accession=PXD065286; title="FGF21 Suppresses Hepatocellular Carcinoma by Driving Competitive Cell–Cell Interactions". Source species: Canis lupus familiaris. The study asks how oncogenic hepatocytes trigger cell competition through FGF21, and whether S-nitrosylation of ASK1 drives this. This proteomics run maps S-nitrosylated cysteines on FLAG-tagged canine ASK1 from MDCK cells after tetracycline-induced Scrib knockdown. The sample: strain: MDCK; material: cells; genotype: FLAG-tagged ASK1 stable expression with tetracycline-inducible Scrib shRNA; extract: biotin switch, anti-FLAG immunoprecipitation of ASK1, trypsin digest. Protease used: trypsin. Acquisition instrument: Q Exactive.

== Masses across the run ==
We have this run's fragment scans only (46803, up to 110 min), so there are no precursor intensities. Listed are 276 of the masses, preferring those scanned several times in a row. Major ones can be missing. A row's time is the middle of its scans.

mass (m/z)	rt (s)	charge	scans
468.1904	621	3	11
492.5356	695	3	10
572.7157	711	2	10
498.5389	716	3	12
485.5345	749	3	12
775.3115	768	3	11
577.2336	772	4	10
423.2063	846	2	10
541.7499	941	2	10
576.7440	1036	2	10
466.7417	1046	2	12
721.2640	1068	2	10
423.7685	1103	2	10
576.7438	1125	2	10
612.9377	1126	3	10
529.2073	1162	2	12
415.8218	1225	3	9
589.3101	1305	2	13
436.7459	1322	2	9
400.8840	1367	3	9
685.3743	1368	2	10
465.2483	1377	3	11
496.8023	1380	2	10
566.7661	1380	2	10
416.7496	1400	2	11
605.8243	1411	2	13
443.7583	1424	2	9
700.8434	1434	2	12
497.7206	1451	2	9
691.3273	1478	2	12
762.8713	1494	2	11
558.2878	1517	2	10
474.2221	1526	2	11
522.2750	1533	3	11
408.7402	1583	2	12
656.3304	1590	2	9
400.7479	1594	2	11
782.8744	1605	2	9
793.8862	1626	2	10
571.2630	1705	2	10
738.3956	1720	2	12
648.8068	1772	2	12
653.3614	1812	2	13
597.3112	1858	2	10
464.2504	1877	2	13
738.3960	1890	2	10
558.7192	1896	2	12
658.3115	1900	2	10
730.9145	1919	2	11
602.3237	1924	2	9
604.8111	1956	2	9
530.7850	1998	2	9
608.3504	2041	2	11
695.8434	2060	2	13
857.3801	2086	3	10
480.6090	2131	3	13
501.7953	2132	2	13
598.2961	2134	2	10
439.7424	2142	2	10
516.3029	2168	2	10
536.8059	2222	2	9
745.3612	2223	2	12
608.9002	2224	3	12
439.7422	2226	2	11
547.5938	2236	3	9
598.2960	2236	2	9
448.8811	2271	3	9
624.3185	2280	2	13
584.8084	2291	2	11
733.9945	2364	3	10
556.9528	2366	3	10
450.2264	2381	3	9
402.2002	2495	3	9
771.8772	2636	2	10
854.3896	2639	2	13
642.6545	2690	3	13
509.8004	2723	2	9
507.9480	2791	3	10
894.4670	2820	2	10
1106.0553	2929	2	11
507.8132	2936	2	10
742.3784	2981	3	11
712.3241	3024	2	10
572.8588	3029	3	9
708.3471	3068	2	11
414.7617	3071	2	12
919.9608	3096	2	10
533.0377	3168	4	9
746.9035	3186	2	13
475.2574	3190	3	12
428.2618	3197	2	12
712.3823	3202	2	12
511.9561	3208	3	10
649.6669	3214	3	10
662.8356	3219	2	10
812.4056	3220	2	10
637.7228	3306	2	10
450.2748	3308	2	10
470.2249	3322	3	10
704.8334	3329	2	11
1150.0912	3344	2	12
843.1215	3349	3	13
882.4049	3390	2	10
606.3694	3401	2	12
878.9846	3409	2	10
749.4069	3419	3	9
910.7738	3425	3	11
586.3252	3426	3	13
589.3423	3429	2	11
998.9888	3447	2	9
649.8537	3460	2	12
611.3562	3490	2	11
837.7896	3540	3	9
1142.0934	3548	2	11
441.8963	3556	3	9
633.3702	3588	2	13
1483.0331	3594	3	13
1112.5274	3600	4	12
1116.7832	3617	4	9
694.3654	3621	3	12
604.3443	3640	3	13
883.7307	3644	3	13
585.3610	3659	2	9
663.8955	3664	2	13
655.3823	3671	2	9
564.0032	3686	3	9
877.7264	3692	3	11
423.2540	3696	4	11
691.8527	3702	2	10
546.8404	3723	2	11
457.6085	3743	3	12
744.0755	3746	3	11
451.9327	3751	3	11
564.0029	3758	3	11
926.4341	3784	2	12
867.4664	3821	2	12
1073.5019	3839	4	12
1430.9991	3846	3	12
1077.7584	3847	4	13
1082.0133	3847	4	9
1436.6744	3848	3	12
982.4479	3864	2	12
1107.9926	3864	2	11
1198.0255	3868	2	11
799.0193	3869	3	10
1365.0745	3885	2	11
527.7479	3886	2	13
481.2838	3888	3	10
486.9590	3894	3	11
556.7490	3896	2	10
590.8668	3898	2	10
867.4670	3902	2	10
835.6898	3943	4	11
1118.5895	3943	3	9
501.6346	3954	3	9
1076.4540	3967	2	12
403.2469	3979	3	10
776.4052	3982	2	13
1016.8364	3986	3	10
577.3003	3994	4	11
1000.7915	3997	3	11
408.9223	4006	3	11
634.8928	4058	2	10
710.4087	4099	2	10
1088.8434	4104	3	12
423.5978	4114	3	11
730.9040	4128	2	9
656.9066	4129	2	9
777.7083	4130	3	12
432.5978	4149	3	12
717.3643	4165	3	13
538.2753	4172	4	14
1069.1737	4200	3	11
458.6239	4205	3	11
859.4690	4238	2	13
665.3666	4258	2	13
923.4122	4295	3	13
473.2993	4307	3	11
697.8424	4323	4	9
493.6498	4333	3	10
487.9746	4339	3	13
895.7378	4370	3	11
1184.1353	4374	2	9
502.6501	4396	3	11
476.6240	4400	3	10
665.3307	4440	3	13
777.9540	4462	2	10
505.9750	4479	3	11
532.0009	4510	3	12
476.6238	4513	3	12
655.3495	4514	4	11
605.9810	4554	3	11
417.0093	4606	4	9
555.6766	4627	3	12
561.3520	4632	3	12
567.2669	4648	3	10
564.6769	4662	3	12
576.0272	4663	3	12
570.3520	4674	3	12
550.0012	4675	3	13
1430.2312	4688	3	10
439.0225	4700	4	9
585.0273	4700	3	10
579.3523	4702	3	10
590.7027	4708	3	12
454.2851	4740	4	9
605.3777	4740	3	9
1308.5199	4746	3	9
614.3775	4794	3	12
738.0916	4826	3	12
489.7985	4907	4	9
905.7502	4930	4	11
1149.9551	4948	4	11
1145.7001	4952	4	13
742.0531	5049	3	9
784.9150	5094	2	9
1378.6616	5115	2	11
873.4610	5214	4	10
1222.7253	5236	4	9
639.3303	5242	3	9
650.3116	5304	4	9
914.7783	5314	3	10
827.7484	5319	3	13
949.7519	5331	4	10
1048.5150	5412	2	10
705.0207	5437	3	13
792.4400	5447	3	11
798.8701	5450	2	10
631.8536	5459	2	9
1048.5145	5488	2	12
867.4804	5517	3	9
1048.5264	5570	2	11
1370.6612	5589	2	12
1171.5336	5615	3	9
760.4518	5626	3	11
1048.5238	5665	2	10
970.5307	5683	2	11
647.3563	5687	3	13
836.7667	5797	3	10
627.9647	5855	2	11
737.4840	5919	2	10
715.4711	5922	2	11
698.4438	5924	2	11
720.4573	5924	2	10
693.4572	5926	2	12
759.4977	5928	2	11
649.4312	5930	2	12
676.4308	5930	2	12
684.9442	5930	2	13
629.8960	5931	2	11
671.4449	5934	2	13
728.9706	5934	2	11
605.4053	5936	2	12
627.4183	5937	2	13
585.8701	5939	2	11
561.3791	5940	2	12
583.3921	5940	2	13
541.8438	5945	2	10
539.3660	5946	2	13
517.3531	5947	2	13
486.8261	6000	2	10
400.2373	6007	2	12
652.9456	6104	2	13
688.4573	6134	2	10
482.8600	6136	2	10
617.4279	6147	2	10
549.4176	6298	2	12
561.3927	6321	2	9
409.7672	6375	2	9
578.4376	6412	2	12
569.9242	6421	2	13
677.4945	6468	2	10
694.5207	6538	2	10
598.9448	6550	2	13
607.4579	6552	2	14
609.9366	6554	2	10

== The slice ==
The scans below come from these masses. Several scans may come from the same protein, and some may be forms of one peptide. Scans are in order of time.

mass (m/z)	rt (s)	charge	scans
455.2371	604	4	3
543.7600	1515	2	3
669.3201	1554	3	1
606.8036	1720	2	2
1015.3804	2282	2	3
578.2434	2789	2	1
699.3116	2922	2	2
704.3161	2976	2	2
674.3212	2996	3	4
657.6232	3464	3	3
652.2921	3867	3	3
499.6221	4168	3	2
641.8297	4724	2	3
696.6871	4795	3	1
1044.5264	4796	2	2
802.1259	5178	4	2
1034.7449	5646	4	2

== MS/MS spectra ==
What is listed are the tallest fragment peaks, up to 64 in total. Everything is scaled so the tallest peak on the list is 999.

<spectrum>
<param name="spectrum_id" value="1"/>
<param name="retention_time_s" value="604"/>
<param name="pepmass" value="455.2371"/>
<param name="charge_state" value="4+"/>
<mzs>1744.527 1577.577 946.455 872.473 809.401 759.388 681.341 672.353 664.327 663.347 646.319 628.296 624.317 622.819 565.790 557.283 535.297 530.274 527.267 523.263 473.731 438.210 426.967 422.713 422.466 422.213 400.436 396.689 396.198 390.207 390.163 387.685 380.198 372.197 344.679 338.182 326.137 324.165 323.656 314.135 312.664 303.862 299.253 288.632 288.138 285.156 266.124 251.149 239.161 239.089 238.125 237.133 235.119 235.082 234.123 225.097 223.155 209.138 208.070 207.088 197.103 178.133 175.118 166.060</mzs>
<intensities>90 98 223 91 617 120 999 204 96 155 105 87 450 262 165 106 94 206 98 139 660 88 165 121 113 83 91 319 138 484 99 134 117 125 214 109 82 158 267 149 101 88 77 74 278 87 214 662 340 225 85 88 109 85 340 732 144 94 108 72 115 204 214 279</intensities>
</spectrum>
Match: LHSHVNALHQGPHTNR
Confidence: high, 99%
Other candidates: n/a
Source protein: Glucose-6-phosphate 1-dehydrogenase (G6PD, A0A8I3Q7C5)
Peak assignments:
175.118,y1+
390.207,y3+
527.267,y4+
624.317,y5+
312.664,y5++
681.341,y6+
809.401,y7+
946.455,y8+
473.731,y8++
530.274,y9++
565.790,y10++
622.819,y11++
672.353,y12++
523.263,y14+++
426.967,y15++++
251.149,b2+
338.182,b3+
238.125,b4++
344.679,b6++
759.388,b7+
380.198,b7++
872.473,b8+
372.197,y3-H2O+
396.198,y7-H2O++
396.689,y7-NH3++
557.283,y10-NH3++
663.347,y12-H2O++
223.155,a2+
197.103,int. HS-CO
207.088,int. HS-H2O
209.138,int. HV-CO
225.097,int. HS
235.119,int. PH
237.133,int. HV
266.124,int. HQ
285.156,int. VNA
324.165,int. SHV
422.213,int. HVNA
438.210,int. SHVN

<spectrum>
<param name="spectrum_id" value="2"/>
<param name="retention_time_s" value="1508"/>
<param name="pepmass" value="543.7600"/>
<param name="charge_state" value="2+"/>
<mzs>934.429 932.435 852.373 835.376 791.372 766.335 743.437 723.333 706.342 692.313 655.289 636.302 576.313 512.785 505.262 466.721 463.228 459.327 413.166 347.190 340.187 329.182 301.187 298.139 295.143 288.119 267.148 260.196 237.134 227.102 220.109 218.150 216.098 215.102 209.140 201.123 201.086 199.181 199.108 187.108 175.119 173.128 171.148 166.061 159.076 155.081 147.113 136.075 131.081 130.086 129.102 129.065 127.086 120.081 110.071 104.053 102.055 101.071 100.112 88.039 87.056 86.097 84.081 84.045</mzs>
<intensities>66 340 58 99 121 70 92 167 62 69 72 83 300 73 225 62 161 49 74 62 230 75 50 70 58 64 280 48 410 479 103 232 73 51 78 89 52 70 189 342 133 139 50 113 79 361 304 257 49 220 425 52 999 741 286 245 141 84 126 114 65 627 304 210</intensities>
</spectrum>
Match: GPPEADELMK
Confidence: fairly high, 90%
Other candidates: n/a
Source protein: Glucose-6-phosphate 1-dehydrogenase (G6PD, A0A8I3Q7C5)
Peak assignments:
147.113,y1+
706.342,y6+
835.376,y7+
932.435,y8+
466.721,y8++
155.081,b2+
129.102,y1-H2O+
130.086,y1-NH3+
127.086,a2+
298.139,int. PEA
413.166,int. PEAD
655.289,int. PEADEL
84.045,E-H2O immonium
84.081,K-NH3 immonium
86.097,L/I immonium
88.039,D immonium
102.055,E immonium
104.053,M immonium

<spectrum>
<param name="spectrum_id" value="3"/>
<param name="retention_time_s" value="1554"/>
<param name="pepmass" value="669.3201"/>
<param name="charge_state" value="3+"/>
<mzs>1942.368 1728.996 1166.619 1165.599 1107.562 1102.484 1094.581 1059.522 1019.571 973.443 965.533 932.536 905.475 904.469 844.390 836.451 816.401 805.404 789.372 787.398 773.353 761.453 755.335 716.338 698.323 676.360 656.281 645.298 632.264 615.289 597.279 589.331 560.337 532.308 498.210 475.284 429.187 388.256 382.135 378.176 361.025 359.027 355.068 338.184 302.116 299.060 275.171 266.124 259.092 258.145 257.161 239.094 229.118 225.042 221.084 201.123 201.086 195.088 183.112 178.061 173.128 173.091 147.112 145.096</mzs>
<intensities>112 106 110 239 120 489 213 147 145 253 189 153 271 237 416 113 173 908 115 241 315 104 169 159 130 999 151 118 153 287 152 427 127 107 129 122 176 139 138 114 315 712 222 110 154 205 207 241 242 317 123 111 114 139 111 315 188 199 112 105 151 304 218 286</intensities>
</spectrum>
Match: GHAYSVTGAEEVESGGSLQK
Confidence: high, 99%
Other candidates: n/a
Source protein: Calpain-2 catalytic subunit (CAPN2, A0A8C0SUD0)
Peak assignments:
147.112,y1+
275.171,y2+
388.256,y3+
475.284,y4+
532.308,y5+
589.331,y6+
676.360,y7+
805.404,y8+
904.469,y9+
789.372,y16++
195.088,b2+
266.124,b3+
429.187,b4+
615.289,b6+
716.338,b7+
773.353,b8+
844.390,b9+
973.443,b10+
1102.484,b11+
257.161,y2-H2O+
258.145,y2-NH3+
787.398,y8-H2O+
498.210,b5-H2O+
597.279,b6-H2O+
698.323,b7-H2O+
755.335,b8-H2O+
378.176,b8-H2O++
816.401,a9+
173.091,int. AE-CO
173.128,int. VT-CO
183.112,int. VT-H2O
201.086,int. AE
201.123,int. VT
229.118,int. EV
259.092,int. EE
905.475,y9+ M+1

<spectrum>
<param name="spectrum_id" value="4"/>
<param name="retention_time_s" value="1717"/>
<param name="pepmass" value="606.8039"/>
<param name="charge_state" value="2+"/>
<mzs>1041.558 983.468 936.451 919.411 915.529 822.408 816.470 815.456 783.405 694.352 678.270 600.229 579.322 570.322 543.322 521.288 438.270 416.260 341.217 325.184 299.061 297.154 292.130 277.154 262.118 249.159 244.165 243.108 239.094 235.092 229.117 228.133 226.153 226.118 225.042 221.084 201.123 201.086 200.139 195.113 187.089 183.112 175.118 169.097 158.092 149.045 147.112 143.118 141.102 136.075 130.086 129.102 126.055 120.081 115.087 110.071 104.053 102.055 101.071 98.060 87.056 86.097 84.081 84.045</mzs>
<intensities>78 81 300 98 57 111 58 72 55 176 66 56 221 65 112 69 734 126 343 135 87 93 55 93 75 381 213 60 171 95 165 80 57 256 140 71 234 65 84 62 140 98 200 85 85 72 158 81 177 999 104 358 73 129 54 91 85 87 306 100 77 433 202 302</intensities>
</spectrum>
Match: YLNQDYGALR
Confidence: high, 99%
Other candidates: n/a
Source protein: Calpain-2 catalytic subunit (CAPN2, A0A8C0SUD0)
Peak assignments:
175.118,y1+
416.260,y4+
579.322,y5+
694.352,y6+
822.408,y7+
936.451,y8+
277.154,b2+
158.092,y1-NH3+
249.159,a2+
292.130,int. YGA
84.045,Q-NH3 immonium
86.097,L/I immonium
87.056,N immonium
101.071,Q immonium
136.075,Y immonium

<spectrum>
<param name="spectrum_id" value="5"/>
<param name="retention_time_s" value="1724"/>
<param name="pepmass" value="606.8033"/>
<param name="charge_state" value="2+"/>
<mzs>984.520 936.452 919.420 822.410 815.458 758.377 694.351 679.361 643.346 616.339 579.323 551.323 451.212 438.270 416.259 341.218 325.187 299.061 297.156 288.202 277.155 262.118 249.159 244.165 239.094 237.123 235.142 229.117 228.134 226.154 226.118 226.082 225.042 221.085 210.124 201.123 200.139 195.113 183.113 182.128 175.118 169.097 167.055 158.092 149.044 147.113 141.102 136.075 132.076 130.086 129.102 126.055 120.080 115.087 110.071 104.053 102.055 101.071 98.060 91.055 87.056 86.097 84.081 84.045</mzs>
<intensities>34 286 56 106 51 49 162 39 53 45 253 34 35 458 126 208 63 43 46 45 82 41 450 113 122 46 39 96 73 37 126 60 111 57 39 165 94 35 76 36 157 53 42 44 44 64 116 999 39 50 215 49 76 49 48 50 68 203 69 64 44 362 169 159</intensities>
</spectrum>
The same precursor as scan 4 and at about the same time. Shared peaks include scan 4's b2+, y1+, y4+, y5+, y6+, y7+ and y8+.
Match: YLNQDYGALR
Confidence: high, 99%
Other candidates: n/a
Source protein: Calpain-2 catalytic subunit (CAPN2, A0A8C0SUD0)
Peak assignments:
175.118,y1+
288.202,y2+
416.259,y4+
579.323,y5+
694.351,y6+
822.410,y7+
936.452,y8+
277.155,b2+
158.092,y1-NH3+
919.420,y8-NH3+
249.159,a2+
200.139,int. LN-CO
228.134,int. LN
84.045,Q-NH3 immonium
86.097,L/I immonium
87.056,N immonium
101.071,Q immonium
136.075,Y immonium

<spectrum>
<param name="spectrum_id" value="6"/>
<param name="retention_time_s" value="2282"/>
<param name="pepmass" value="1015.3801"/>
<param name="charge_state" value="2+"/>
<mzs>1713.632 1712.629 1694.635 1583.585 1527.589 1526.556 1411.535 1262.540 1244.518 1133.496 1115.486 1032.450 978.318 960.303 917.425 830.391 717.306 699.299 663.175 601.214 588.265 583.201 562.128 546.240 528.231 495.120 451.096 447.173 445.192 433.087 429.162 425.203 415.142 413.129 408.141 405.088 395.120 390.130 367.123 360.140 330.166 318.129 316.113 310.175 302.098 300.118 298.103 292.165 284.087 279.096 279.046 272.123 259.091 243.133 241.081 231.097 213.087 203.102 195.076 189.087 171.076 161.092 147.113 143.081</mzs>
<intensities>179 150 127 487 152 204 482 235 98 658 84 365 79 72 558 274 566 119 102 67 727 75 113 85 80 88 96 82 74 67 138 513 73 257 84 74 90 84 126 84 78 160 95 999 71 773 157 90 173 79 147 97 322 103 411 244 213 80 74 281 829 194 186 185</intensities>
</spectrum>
Match: unassigned

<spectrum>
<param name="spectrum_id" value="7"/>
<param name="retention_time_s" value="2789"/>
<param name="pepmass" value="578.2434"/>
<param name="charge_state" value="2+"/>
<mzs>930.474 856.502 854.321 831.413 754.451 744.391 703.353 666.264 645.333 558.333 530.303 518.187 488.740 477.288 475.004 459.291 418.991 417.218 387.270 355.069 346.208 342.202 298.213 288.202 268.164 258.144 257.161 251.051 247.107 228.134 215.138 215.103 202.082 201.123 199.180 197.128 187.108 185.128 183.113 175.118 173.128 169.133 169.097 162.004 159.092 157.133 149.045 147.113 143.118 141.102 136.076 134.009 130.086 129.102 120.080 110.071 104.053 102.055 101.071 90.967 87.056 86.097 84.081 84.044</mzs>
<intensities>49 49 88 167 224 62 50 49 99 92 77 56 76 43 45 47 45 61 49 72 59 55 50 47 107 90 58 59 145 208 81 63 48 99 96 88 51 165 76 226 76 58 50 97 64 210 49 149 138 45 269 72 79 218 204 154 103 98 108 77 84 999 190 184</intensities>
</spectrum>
Match: GLMGMC[+45.9877]VNER
Confidence: fairly high, 90%
Other candidates: n/a
Source protein: peptidylprolyl isomerase (FKBP10, A0A8C0YU11)
Peak assignments:
175.118,y1+
666.264,y5+
854.321,y7+
143.118,a2+
84.044,E-H2O immonium
86.097,L/I immonium
87.056,N immonium
102.055,E immonium
104.053,M immonium

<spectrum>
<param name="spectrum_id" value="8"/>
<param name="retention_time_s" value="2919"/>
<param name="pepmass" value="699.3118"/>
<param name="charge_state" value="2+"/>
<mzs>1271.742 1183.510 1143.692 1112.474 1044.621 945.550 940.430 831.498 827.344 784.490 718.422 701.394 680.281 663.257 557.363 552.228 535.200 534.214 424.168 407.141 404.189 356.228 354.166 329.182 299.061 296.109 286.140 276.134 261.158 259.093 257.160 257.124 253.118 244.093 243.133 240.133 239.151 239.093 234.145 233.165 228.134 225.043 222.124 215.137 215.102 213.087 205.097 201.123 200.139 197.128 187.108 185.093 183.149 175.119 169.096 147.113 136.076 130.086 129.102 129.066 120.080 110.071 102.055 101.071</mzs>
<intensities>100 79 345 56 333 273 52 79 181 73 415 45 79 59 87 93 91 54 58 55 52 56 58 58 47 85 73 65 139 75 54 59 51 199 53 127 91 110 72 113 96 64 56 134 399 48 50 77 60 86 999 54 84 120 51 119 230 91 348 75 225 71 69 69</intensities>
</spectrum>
Match: DVAGDIFQQQC[+45.9877]K
Confidence: fairly high, 90%
Other candidates: n/a
Source protein: Glucose-6-phosphate 1-dehydrogenase (G6PD, A0A8I3Q7C5)
Peak assignments:
147.113,y1+
296.109,y2+
424.168,y3+
552.228,y4+
680.281,y5+
827.344,y6+
940.430,y7+
1112.474,y9+
1183.510,y10+
215.102,b2+
286.140,b3+
129.102,y1-H2O+
130.086,y1-NH3+
407.141,y3-NH3+
534.214,y4-H2O+
535.200,y4-NH3+
663.257,y5-NH3+
187.108,a2+
228.134,int. VAG
244.093,int. AGD
404.189,int. FQQ
101.071,Q immonium
120.080,F immonium

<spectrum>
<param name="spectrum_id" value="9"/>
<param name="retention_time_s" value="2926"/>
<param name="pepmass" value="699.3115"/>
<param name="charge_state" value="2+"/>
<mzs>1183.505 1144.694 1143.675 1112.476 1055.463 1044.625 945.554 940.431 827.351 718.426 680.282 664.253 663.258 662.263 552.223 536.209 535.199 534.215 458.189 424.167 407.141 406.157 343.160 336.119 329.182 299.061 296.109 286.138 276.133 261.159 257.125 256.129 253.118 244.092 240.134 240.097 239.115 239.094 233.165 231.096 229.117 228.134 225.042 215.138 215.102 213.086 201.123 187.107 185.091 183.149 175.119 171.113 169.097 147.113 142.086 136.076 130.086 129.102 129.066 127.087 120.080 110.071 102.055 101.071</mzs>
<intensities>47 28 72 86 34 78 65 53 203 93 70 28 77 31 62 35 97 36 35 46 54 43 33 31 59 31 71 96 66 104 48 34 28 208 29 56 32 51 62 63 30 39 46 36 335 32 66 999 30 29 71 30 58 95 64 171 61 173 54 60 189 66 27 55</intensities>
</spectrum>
The same precursor as scan 8 and at about the same time. Recurring here: scan 8's y2+, y3+, y4+, y5+, y6+, y7+, y9+ and y10+.
Match: DVAGDIFQQQC[+45.9877]K
Confidence: fairly high, 90%
Other candidates: n/a
Source protein: Glucose-6-phosphate 1-dehydrogenase (G6PD, A0A8I3Q7C5)
Peak assignments:
147.113,y1+
296.109,y2+
424.167,y3+
552.223,y4+
680.282,y5+
827.351,y6+
940.431,y7+
1055.463,y8+
1112.476,y9+
1183.505,y10+
215.102,b2+
286.138,b3+
343.160,b4+
458.189,b5+
129.102,y1-H2O+
130.086,y1-NH3+
406.157,y3-H2O+
407.141,y3-NH3+
534.215,y4-H2O+
535.199,y4-NH3+
663.258,y5-NH3+
187.107,a2+
129.066,int. AG
171.113,int. VA
201.123,int. DI-CO
228.134,int. VAG
229.117,int. DI
233.165,int. IF-CO
244.092,int. AGD
257.125,int. QQ
261.159,int. IF
276.133,int. FQ
101.071,Q immonium
120.080,F immonium

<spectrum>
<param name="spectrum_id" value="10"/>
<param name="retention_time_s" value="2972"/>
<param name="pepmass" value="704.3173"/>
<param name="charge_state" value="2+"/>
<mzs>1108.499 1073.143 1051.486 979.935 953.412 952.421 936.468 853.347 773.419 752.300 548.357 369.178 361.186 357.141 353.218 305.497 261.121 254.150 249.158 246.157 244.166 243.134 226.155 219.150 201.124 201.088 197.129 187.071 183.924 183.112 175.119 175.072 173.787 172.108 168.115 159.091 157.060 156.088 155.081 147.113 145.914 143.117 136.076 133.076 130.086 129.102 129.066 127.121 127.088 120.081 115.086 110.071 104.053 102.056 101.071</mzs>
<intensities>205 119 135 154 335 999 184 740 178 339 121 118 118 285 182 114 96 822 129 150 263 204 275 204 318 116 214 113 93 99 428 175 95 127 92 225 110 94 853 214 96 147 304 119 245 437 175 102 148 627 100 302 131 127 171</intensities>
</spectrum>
Match: DSPGVVTC[+45.9877]LDEAR
Confidence: fairly high, 90%
Other candidates: n/a
Source protein: Ubiquitin-like modifier-activating enzyme 1 (USP11, A0A8C0SX61)
Peak assignments:
175.119,y1+
246.157,y2+
752.300,y6+
853.347,y7+
952.421,y8+
1051.486,y9+
1108.499,y10+
357.141,b4+
175.072,a2+
254.150,int. PGV
353.218,int. PGVV
102.056,E immonium

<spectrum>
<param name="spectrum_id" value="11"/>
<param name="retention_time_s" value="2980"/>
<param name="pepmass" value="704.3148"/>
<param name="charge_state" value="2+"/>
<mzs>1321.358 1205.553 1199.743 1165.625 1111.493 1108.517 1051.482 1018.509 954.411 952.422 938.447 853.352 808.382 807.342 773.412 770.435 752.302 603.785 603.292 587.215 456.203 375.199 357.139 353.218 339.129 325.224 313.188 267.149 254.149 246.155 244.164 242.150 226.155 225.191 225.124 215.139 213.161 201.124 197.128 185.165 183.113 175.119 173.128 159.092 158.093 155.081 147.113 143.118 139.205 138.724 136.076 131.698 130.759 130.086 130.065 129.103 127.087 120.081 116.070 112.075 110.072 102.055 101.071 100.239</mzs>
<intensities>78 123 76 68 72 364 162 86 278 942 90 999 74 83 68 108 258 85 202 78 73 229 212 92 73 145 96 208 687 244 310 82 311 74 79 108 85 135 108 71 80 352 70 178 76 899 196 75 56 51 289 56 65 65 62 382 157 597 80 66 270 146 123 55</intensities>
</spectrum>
Same precursor as scan 10 and at about the same time. Shared peaks include that scan's b4+, y1+, y2+, y6+, y7+, y8+, y9+ and y10+.
Match: DSPGVVTC[+45.9877]LDEAR
Confidence: fairly high, 90%
Other candidates: n/a
Source protein: Ubiquitin-like modifier-activating enzyme 1 (USP11, A0A8C0SX61)
Peak assignments:
175.119,y1+
246.155,y2+
375.199,y3+
752.302,y6+
853.352,y7+
952.422,y8+
1051.482,y9+
1108.517,y10+
1205.553,y11+
603.292,y11++
357.139,b4+
456.203,b5+
158.093,y1-NH3+
339.129,b4-H2O+
254.149,int. PGV
353.218,int. PGVV
102.055,E immonium

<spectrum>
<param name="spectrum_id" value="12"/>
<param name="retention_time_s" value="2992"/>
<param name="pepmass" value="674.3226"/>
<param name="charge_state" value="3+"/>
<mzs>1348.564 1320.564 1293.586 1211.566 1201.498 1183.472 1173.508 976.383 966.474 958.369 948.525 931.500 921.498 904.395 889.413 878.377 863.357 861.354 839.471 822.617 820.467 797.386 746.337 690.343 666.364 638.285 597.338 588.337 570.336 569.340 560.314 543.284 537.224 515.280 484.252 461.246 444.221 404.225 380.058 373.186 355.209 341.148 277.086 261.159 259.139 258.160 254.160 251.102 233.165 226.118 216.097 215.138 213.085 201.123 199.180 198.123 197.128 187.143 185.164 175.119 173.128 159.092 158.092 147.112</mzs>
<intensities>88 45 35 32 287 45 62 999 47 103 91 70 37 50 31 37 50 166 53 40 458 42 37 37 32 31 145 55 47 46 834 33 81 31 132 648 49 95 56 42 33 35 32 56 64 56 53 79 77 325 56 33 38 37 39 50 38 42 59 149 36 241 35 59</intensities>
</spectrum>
Match: RPTEIC[+45.9877]DDPQFIVGGATR
Confidence: fairly high, 90%
Other candidates: n/a
Source protein: Calpain-2 catalytic subunit (CAPN2, A0A8C0SUD0)
Peak assignments:
175.119,y1+
404.225,y4+
461.246,y5+
560.314,y6+
820.467,y8+
948.525,y9+
254.160,b2+
355.209,b3+
484.252,b4+
597.338,b5+
746.337,b6+
861.354,b7+
976.383,b8+
537.224,b9++
1201.498,b10+
1348.564,b11+
158.092,y1-NH3+
259.139,y2-NH3+
444.221,y5-NH3+
543.284,y6-NH3+
931.500,y9-NH3+
958.369,b8-H2O+
569.340,a5+
1173.508,a10+
1320.564,a11+
198.123,int. PQ-CO
213.085,int. DP
226.118,int. PQ
233.165,int. FI-CO
261.159,int. FI
341.148,int. DPQ
373.186,int. PQF
380.058,int. C[+45.9877]DD

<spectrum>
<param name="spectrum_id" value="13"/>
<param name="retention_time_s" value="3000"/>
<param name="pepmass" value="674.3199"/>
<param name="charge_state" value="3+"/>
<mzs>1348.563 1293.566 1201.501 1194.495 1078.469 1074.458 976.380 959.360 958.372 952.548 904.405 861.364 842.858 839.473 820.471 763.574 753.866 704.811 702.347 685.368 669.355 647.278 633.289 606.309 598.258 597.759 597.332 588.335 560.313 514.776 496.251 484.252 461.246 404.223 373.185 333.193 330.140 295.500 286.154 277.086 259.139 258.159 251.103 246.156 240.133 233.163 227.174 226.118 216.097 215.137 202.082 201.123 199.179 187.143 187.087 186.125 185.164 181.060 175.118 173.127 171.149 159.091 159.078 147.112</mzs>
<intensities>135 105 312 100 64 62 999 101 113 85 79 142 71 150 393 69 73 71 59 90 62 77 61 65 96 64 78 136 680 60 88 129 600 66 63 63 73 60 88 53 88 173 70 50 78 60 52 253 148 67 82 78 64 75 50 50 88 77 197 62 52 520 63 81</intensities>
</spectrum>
The same precursor as scan 12 and at about the same time. Shared peaks include that scan's b8+, b10+, b11+, y1+, y4+, y5+, y6+ and y8+.
Match: RPTEIC[+45.9877]DDPQFIVGGATR
Confidence: fairly high, 90%
Other candidates: n/a
Source protein: Calpain-2 catalytic subunit (CAPN2, A0A8C0SUD0)
Peak assignments:
175.118,y1+
404.223,y4+
461.246,y5+
560.313,y6+
820.471,y8+
484.252,b4+
597.332,b5+
861.364,b7+
976.380,b8+
1201.501,b10+
1348.563,b11+
258.159,y2-H2O+
259.139,y2-NH3+
514.776,y10-NH3++
958.372,b8-H2O+
959.360,b8-NH3+
226.118,int. PQ
373.185,int. PQF

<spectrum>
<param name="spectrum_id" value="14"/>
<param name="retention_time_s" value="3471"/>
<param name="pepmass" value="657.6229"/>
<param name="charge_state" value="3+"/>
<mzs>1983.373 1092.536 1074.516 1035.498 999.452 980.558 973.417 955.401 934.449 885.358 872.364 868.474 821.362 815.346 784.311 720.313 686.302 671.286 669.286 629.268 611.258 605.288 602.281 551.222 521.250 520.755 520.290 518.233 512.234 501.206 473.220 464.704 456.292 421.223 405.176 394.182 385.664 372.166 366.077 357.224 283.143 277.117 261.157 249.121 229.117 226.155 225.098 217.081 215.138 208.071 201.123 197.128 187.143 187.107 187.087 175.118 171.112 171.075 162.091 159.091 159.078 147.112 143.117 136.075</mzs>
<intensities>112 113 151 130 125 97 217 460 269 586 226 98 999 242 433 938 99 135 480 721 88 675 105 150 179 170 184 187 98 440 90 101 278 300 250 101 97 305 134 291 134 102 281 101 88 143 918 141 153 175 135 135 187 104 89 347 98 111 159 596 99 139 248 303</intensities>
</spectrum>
Match: SHFEQWGTLTDC[+45.9877]VVM[+15.9949]R
Confidence: fairly high, 90%
Other candidates: n/a
Source protein: Heterogeneous nuclear ribonucleoprotein A1 (HNRNPA1, A0A8C0PM43)
Peak assignments:
175.118,y1+
421.223,y3+
520.290,y4+
669.286,y5+
784.311,y6+
885.358,y7+
225.098,b2+
372.166,b3+
501.206,b4+
629.268,b5+
815.346,b6+
872.364,b7+
973.417,b8+
357.224,y3-CH4SO+
456.292,y4-CH4SO+
605.288,y5-CH4SO+
720.313,y6-CH4SO+
821.362,y7-CH4SO+
934.449,y8-CH4SO+
1035.498,y9-CH4SO+
611.258,b5-H2O+
955.401,b8-H2O+
187.143,int. TL-CO
197.128,int. TL-H2O
215.138,int. TL
217.081,int. TD
249.121,int. FE-CO
277.117,int. FE
366.077,int. TDC[+45.9877]
405.176,int. FEQ
159.091,W immonium

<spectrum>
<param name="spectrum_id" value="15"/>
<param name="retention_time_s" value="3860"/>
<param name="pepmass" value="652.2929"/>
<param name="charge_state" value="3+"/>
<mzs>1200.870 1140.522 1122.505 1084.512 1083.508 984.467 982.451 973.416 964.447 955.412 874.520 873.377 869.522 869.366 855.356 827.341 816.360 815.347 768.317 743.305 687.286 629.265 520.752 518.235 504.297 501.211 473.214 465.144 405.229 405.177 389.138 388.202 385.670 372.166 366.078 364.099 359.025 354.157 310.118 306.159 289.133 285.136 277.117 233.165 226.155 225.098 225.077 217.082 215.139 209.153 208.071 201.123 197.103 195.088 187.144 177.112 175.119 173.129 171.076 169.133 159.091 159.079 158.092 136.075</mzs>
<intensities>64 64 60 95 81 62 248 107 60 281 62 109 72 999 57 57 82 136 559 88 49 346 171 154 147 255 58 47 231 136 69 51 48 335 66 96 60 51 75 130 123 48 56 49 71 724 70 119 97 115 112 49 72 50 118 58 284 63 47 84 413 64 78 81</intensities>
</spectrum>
Compared with scan 14, this peptide measures about 15.99 Da lighter. Recurring here: scan 14's b2+, b3+, b4+, b5+, b6+, b8+ and y1+. Shifted by that mass: scan 14's y3+ to 405.229, y4+ to 504.297, y6+ to 768.317, y7+ to 869.366.
Match: SHFEQWGTLTDC[+45.9877]VVMR
Confidence: fairly high, 90%
Other candidates: n/a
Source protein: Heterogeneous nuclear ribonucleoprotein A1 (HNRNPA1, A0A8C0PM43)
Peak assignments:
175.119,y1+
306.159,y2+
405.229,y3+
504.297,y4+
768.317,y6+
869.366,y7+
982.451,y8+
1083.508,y9+
1140.522,y10+
225.098,b2+
372.166,b3+
501.211,b4+
629.265,b5+
815.347,b6+
973.416,b8+
158.092,y1-NH3+
289.133,y2-NH3+
388.202,y3-NH3+
964.447,y8-H2O+
1122.505,y10-H2O+
354.157,b3-H2O+
955.412,b8-H2O+
197.103,a2+
473.214,a4+
187.144,int. TL-CO
215.139,int. TL
217.082,int. TD
277.117,int. FE
285.136,int. HF
364.099,int. DC[+45.9877]V
366.078,int. TDC[+45.9877]
405.177,int. FEQ
465.144,int. TDC[+45.9877]V
159.091,W immonium
1084.512,y9+ M+1

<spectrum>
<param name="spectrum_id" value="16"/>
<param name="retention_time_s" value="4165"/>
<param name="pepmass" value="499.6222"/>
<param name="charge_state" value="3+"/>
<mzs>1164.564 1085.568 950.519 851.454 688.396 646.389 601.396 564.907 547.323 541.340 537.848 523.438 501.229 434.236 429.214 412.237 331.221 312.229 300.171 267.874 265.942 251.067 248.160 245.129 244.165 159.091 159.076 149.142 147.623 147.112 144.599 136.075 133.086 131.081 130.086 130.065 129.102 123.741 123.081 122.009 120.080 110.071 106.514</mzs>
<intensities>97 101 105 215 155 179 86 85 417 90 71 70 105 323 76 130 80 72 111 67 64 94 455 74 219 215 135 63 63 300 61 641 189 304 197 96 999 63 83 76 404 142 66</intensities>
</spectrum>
Match: LGLKEFYVLWTK
Confidence: high, 99%
Other candidates: n/a
Source protein: Calpain-2 catalytic subunit (CAPN2, A0A8C0SUD0)
Peak assignments:
147.112,y1+
248.160,y2+
434.236,y3+
547.323,y4+
646.389,y5+
1085.568,y8+
541.340,b5+
688.396,b6+
851.454,b7+
950.519,b8+
129.102,y1-H2O+
130.086,y1-NH3+
300.171,int. LW
120.080,F immonium
136.075,Y immonium
159.091,W immonium

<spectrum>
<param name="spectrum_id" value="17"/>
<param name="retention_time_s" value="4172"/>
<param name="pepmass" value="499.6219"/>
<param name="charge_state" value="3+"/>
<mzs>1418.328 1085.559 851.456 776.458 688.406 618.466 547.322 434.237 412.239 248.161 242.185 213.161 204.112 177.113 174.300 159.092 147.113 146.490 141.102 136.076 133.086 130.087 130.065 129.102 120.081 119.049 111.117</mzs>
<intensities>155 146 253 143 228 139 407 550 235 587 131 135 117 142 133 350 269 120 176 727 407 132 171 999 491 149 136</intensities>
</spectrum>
Same precursor as scan 16 and at about the same time. The peaks in common include scan 16's b6+, b7+, y1+, y2+, y3+, y4+ and y8+.
Match: LGLKEFYVLWTK
Confidence: high, 99%
Other candidates: n/a
Source protein: Calpain-2 catalytic subunit (CAPN2, A0A8C0SUD0)
Peak assignments:
147.113,y1+
248.161,y2+
434.237,y3+
547.322,y4+
1085.559,y8+
688.406,b6+
851.456,b7+
129.102,y1-H2O+
130.087,y1-NH3+
213.161,int. VL
242.185,int. LK
120.081,F immonium
136.076,Y immonium
159.092,W immonium

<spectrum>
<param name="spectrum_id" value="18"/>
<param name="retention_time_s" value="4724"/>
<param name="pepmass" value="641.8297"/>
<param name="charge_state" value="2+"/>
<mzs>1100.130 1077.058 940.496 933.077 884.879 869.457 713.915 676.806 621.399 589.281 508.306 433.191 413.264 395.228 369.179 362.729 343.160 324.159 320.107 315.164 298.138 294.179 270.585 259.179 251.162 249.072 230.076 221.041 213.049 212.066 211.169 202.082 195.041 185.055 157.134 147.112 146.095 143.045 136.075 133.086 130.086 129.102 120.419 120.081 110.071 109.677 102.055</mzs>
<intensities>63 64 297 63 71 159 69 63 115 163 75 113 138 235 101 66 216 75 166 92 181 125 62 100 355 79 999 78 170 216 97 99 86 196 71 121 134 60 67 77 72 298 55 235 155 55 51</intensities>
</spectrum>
Match: DNIAC[+45.9877]VILTFK
Confidence: fairly high, 90%
Other candidates: n/a
Source protein: Glucose-6-phosphate 1-dehydrogenase (G6PD, A0A8I3Q7C5)
Peak assignments:
147.112,y1+
294.179,y2+
395.228,y3+
508.306,y4+
621.399,y5+
869.457,y7+
940.496,y8+
230.076,b2+
343.160,b3+
129.102,y1-H2O+
130.086,y1-NH3+
212.066,b2-H2O+
213.049,b2-NH3+
202.082,a2+
315.164,a3+
221.041,int. AC[+45.9877]
249.072,int. C[+45.9877]V
320.107,int. AC[+45.9877]V
433.191,int. IAC[+45.9877]V
120.081,F immonium

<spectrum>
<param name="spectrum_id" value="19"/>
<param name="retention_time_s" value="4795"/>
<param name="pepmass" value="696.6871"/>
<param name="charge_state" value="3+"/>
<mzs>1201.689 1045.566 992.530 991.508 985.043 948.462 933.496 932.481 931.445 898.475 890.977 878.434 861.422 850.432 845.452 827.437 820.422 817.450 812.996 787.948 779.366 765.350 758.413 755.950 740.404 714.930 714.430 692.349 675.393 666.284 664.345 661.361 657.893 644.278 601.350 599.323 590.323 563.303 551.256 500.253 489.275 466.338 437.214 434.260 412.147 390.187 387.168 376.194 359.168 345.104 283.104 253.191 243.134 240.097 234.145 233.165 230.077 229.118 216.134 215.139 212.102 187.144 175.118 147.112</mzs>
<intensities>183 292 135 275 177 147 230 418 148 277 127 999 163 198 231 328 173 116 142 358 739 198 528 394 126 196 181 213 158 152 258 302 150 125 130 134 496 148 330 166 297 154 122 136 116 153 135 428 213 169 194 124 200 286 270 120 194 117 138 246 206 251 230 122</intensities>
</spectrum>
Match: TPMGIVLDALEQQEETVSK
Confidence: high, 99%
Other candidates: n/a
Source protein: PRA1 family protein (ARL6IP5, A0A8C0S516)
Peak assignments:
147.112,y1+
234.145,y2+
434.260,y4+
563.303,y5+
692.349,y6+
948.462,y8+
387.168,b4+
500.253,b5+
599.323,b6+
827.437,b8+
898.475,b9+
216.134,y2-H2O+
931.445,y8-NH3+

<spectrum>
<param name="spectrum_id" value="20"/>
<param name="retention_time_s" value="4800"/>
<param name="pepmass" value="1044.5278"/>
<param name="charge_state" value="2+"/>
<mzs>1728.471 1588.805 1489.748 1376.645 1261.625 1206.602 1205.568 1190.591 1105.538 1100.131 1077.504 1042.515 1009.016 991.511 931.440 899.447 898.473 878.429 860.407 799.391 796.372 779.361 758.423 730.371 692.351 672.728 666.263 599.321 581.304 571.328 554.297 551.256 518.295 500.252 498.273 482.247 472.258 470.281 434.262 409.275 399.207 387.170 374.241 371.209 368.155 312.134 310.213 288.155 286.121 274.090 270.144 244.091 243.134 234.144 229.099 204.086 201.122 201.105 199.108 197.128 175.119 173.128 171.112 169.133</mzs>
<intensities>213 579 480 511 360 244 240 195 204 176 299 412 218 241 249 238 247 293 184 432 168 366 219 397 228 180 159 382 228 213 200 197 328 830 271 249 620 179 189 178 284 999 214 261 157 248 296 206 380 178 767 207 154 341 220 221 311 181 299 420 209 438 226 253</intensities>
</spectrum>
The same neutral mass as scan 19, at another charge and at about the same time. Shared peaks include scan 19's b4+, b5+, b6+, b9+, y2+, y4+ and y6+.
Match: TPMGIVLDALEQQEETVSK
Confidence: high, 99%
Other candidates: n/a
Source protein: PRA1 family protein (ARL6IP5, A0A8C0S516)
Peak assignments:
234.144,y2+
434.262,y4+
692.351,y6+
1077.504,y9+
1190.591,y10+
1261.625,y11+
1376.645,y12+
1489.748,y13+
1588.805,y14+
199.108,b2+
387.170,b4+
500.252,b5+
599.321,b6+
898.473,b9+
931.440,y8-NH3+
312.134,b3-H2O+
482.247,b5-H2O+
581.304,b6-H2O+
171.112,a2+
472.258,a5+
571.328,a6+
270.144,int. TVS-H2O
286.121,int. PMG
288.155,int. TVS
399.207,int. PMGI
498.273,int. PMGIV

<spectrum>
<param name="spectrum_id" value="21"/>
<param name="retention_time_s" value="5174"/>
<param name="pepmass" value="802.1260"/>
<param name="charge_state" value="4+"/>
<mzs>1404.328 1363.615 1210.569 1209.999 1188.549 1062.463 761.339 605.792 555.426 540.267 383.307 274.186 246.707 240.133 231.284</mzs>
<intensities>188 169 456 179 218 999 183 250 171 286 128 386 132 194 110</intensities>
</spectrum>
Match: DVMQNHLLQMLC[+45.9877]LVAMEKPASTDSDDVR
Confidence: low, 60%
Other candidates: other (low, 40%)
Source protein: Glucose-6-phosphate 1-dehydrogenase (G6PD, A0A8I3Q7C5), if the peptide is right
Peak assignments:
274.186,y2+
1062.463,y10+
761.339,y14++
540.267,b9++
1210.569,b10+
605.792,b10++

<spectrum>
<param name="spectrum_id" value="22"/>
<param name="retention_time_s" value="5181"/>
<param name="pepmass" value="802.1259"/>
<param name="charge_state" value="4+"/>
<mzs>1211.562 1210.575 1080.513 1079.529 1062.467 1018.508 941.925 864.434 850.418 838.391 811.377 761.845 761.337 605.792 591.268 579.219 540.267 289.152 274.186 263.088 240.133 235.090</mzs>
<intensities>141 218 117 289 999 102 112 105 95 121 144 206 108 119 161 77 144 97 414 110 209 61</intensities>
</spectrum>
Match: DVMQNHLLQMLC[+45.9877]LVAMEKPASTDSDDVR
Confidence: fairly high, 90%
Other candidates: n/a
Source protein: Glucose-6-phosphate 1-dehydrogenase (G6PD, A0A8I3Q7C5)
Peak assignments:
274.186,y2+
591.268,y5+
1062.467,y10+
761.337,y14++
941.925,y17++
838.391,b7+
1079.529,b9+
540.267,b9++
1210.575,b10+
605.792,b10++
263.088,int. LC[+45.9877]

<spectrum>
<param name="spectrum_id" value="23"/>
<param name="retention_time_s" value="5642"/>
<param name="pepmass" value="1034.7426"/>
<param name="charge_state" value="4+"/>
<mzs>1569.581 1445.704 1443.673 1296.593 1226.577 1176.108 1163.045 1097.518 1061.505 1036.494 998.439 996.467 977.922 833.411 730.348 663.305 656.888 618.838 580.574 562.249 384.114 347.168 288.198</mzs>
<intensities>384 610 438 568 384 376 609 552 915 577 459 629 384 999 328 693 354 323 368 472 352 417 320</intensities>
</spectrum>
Match: C[+45.9877]PHPLTFDVNNPLHLDYVMAAANLFAQTYGLTGSQDR
Confidence: fairly high, 90%
Other candidates: n/a
Source protein: Ubiquitin-like modifier-activating enzyme 1 (USP11, A0A8C0SX61)
Peak assignments:
562.249,y5+
663.305,y6+
833.411,y8+
996.467,y9+
1097.518,y10+
1296.593,y12+
1443.673,y13+
384.114,b3+
1061.505,b18++
347.168,int. FAQ

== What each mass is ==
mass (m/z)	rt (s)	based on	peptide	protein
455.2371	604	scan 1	LHSHVNALHQGPHTNR	G6PD
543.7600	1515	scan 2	GPPEADELMK	G6PD
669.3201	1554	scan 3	GHAYSVTGAEEVESGGSLQK	CAPN2
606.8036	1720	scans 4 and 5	YLNQDYGALR	CAPN2
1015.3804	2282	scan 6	unlabelled	-
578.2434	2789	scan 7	GLMGMC[+45.9877]VNER	FKBP10
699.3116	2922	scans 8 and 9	DVAGDIFQQQC[+45.9877]K	G6PD
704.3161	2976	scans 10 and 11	DSPGVVTC[+45.9877]LDEAR	USP11
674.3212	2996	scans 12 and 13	RPTEIC[+45.9877]DDPQFIVGGATR	CAPN2
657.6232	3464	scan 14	SHFEQWGTLTDC[+45.9877]VVM[+15.9949]R	HNRNPA1
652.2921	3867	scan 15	SHFEQWGTLTDC[+45.9877]VVMR	HNRNPA1
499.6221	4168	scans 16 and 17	LGLKEFYVLWTK	CAPN2
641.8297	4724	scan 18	DNIAC[+45.9877]VILTFK	G6PD
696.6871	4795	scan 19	TPMGIVLDALEQQEETVSK	ARL6IP5
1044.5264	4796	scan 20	TPMGIVLDALEQQEETVSK	ARL6IP5
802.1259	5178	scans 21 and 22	DVMQNHLLQMLC[+45.9877]LVAMEKPASTDSDDVR	G6PD
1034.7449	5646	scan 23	C[+45.9877]PHPLTFDVNNPLHLDYVMAAANLFAQTYGLTGSQDR	USP11

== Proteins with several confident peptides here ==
- Scans 1, 2, 8, 9, 18 and 22: 5 peptides of Glucose-6-phosphate 1-dehydrogenase (G6PD, A0A8I3Q7C5). These scans cover residues 161-176, 268-278, 298-325, 415-426 and 528-537 of its 624 residues. Scan 21 may belong here too.
- Scans 3, 4, 5, 12, 13, 16 and 17: 4 peptides of Calpain-2 catalytic subunit (CAPN2, A0A8C0SUD0). These scans cover residues 27-36, 77-94, 261-280 and 592-603 of its 700 residues.
- Scans 10, 11 and 23: 2 peptides of Ubiquitin-like modifier-activating enzyme 1 (USP11, A0A8C0SX61). These scans cover residues 227-239 and 748-784 of its 1473 residues.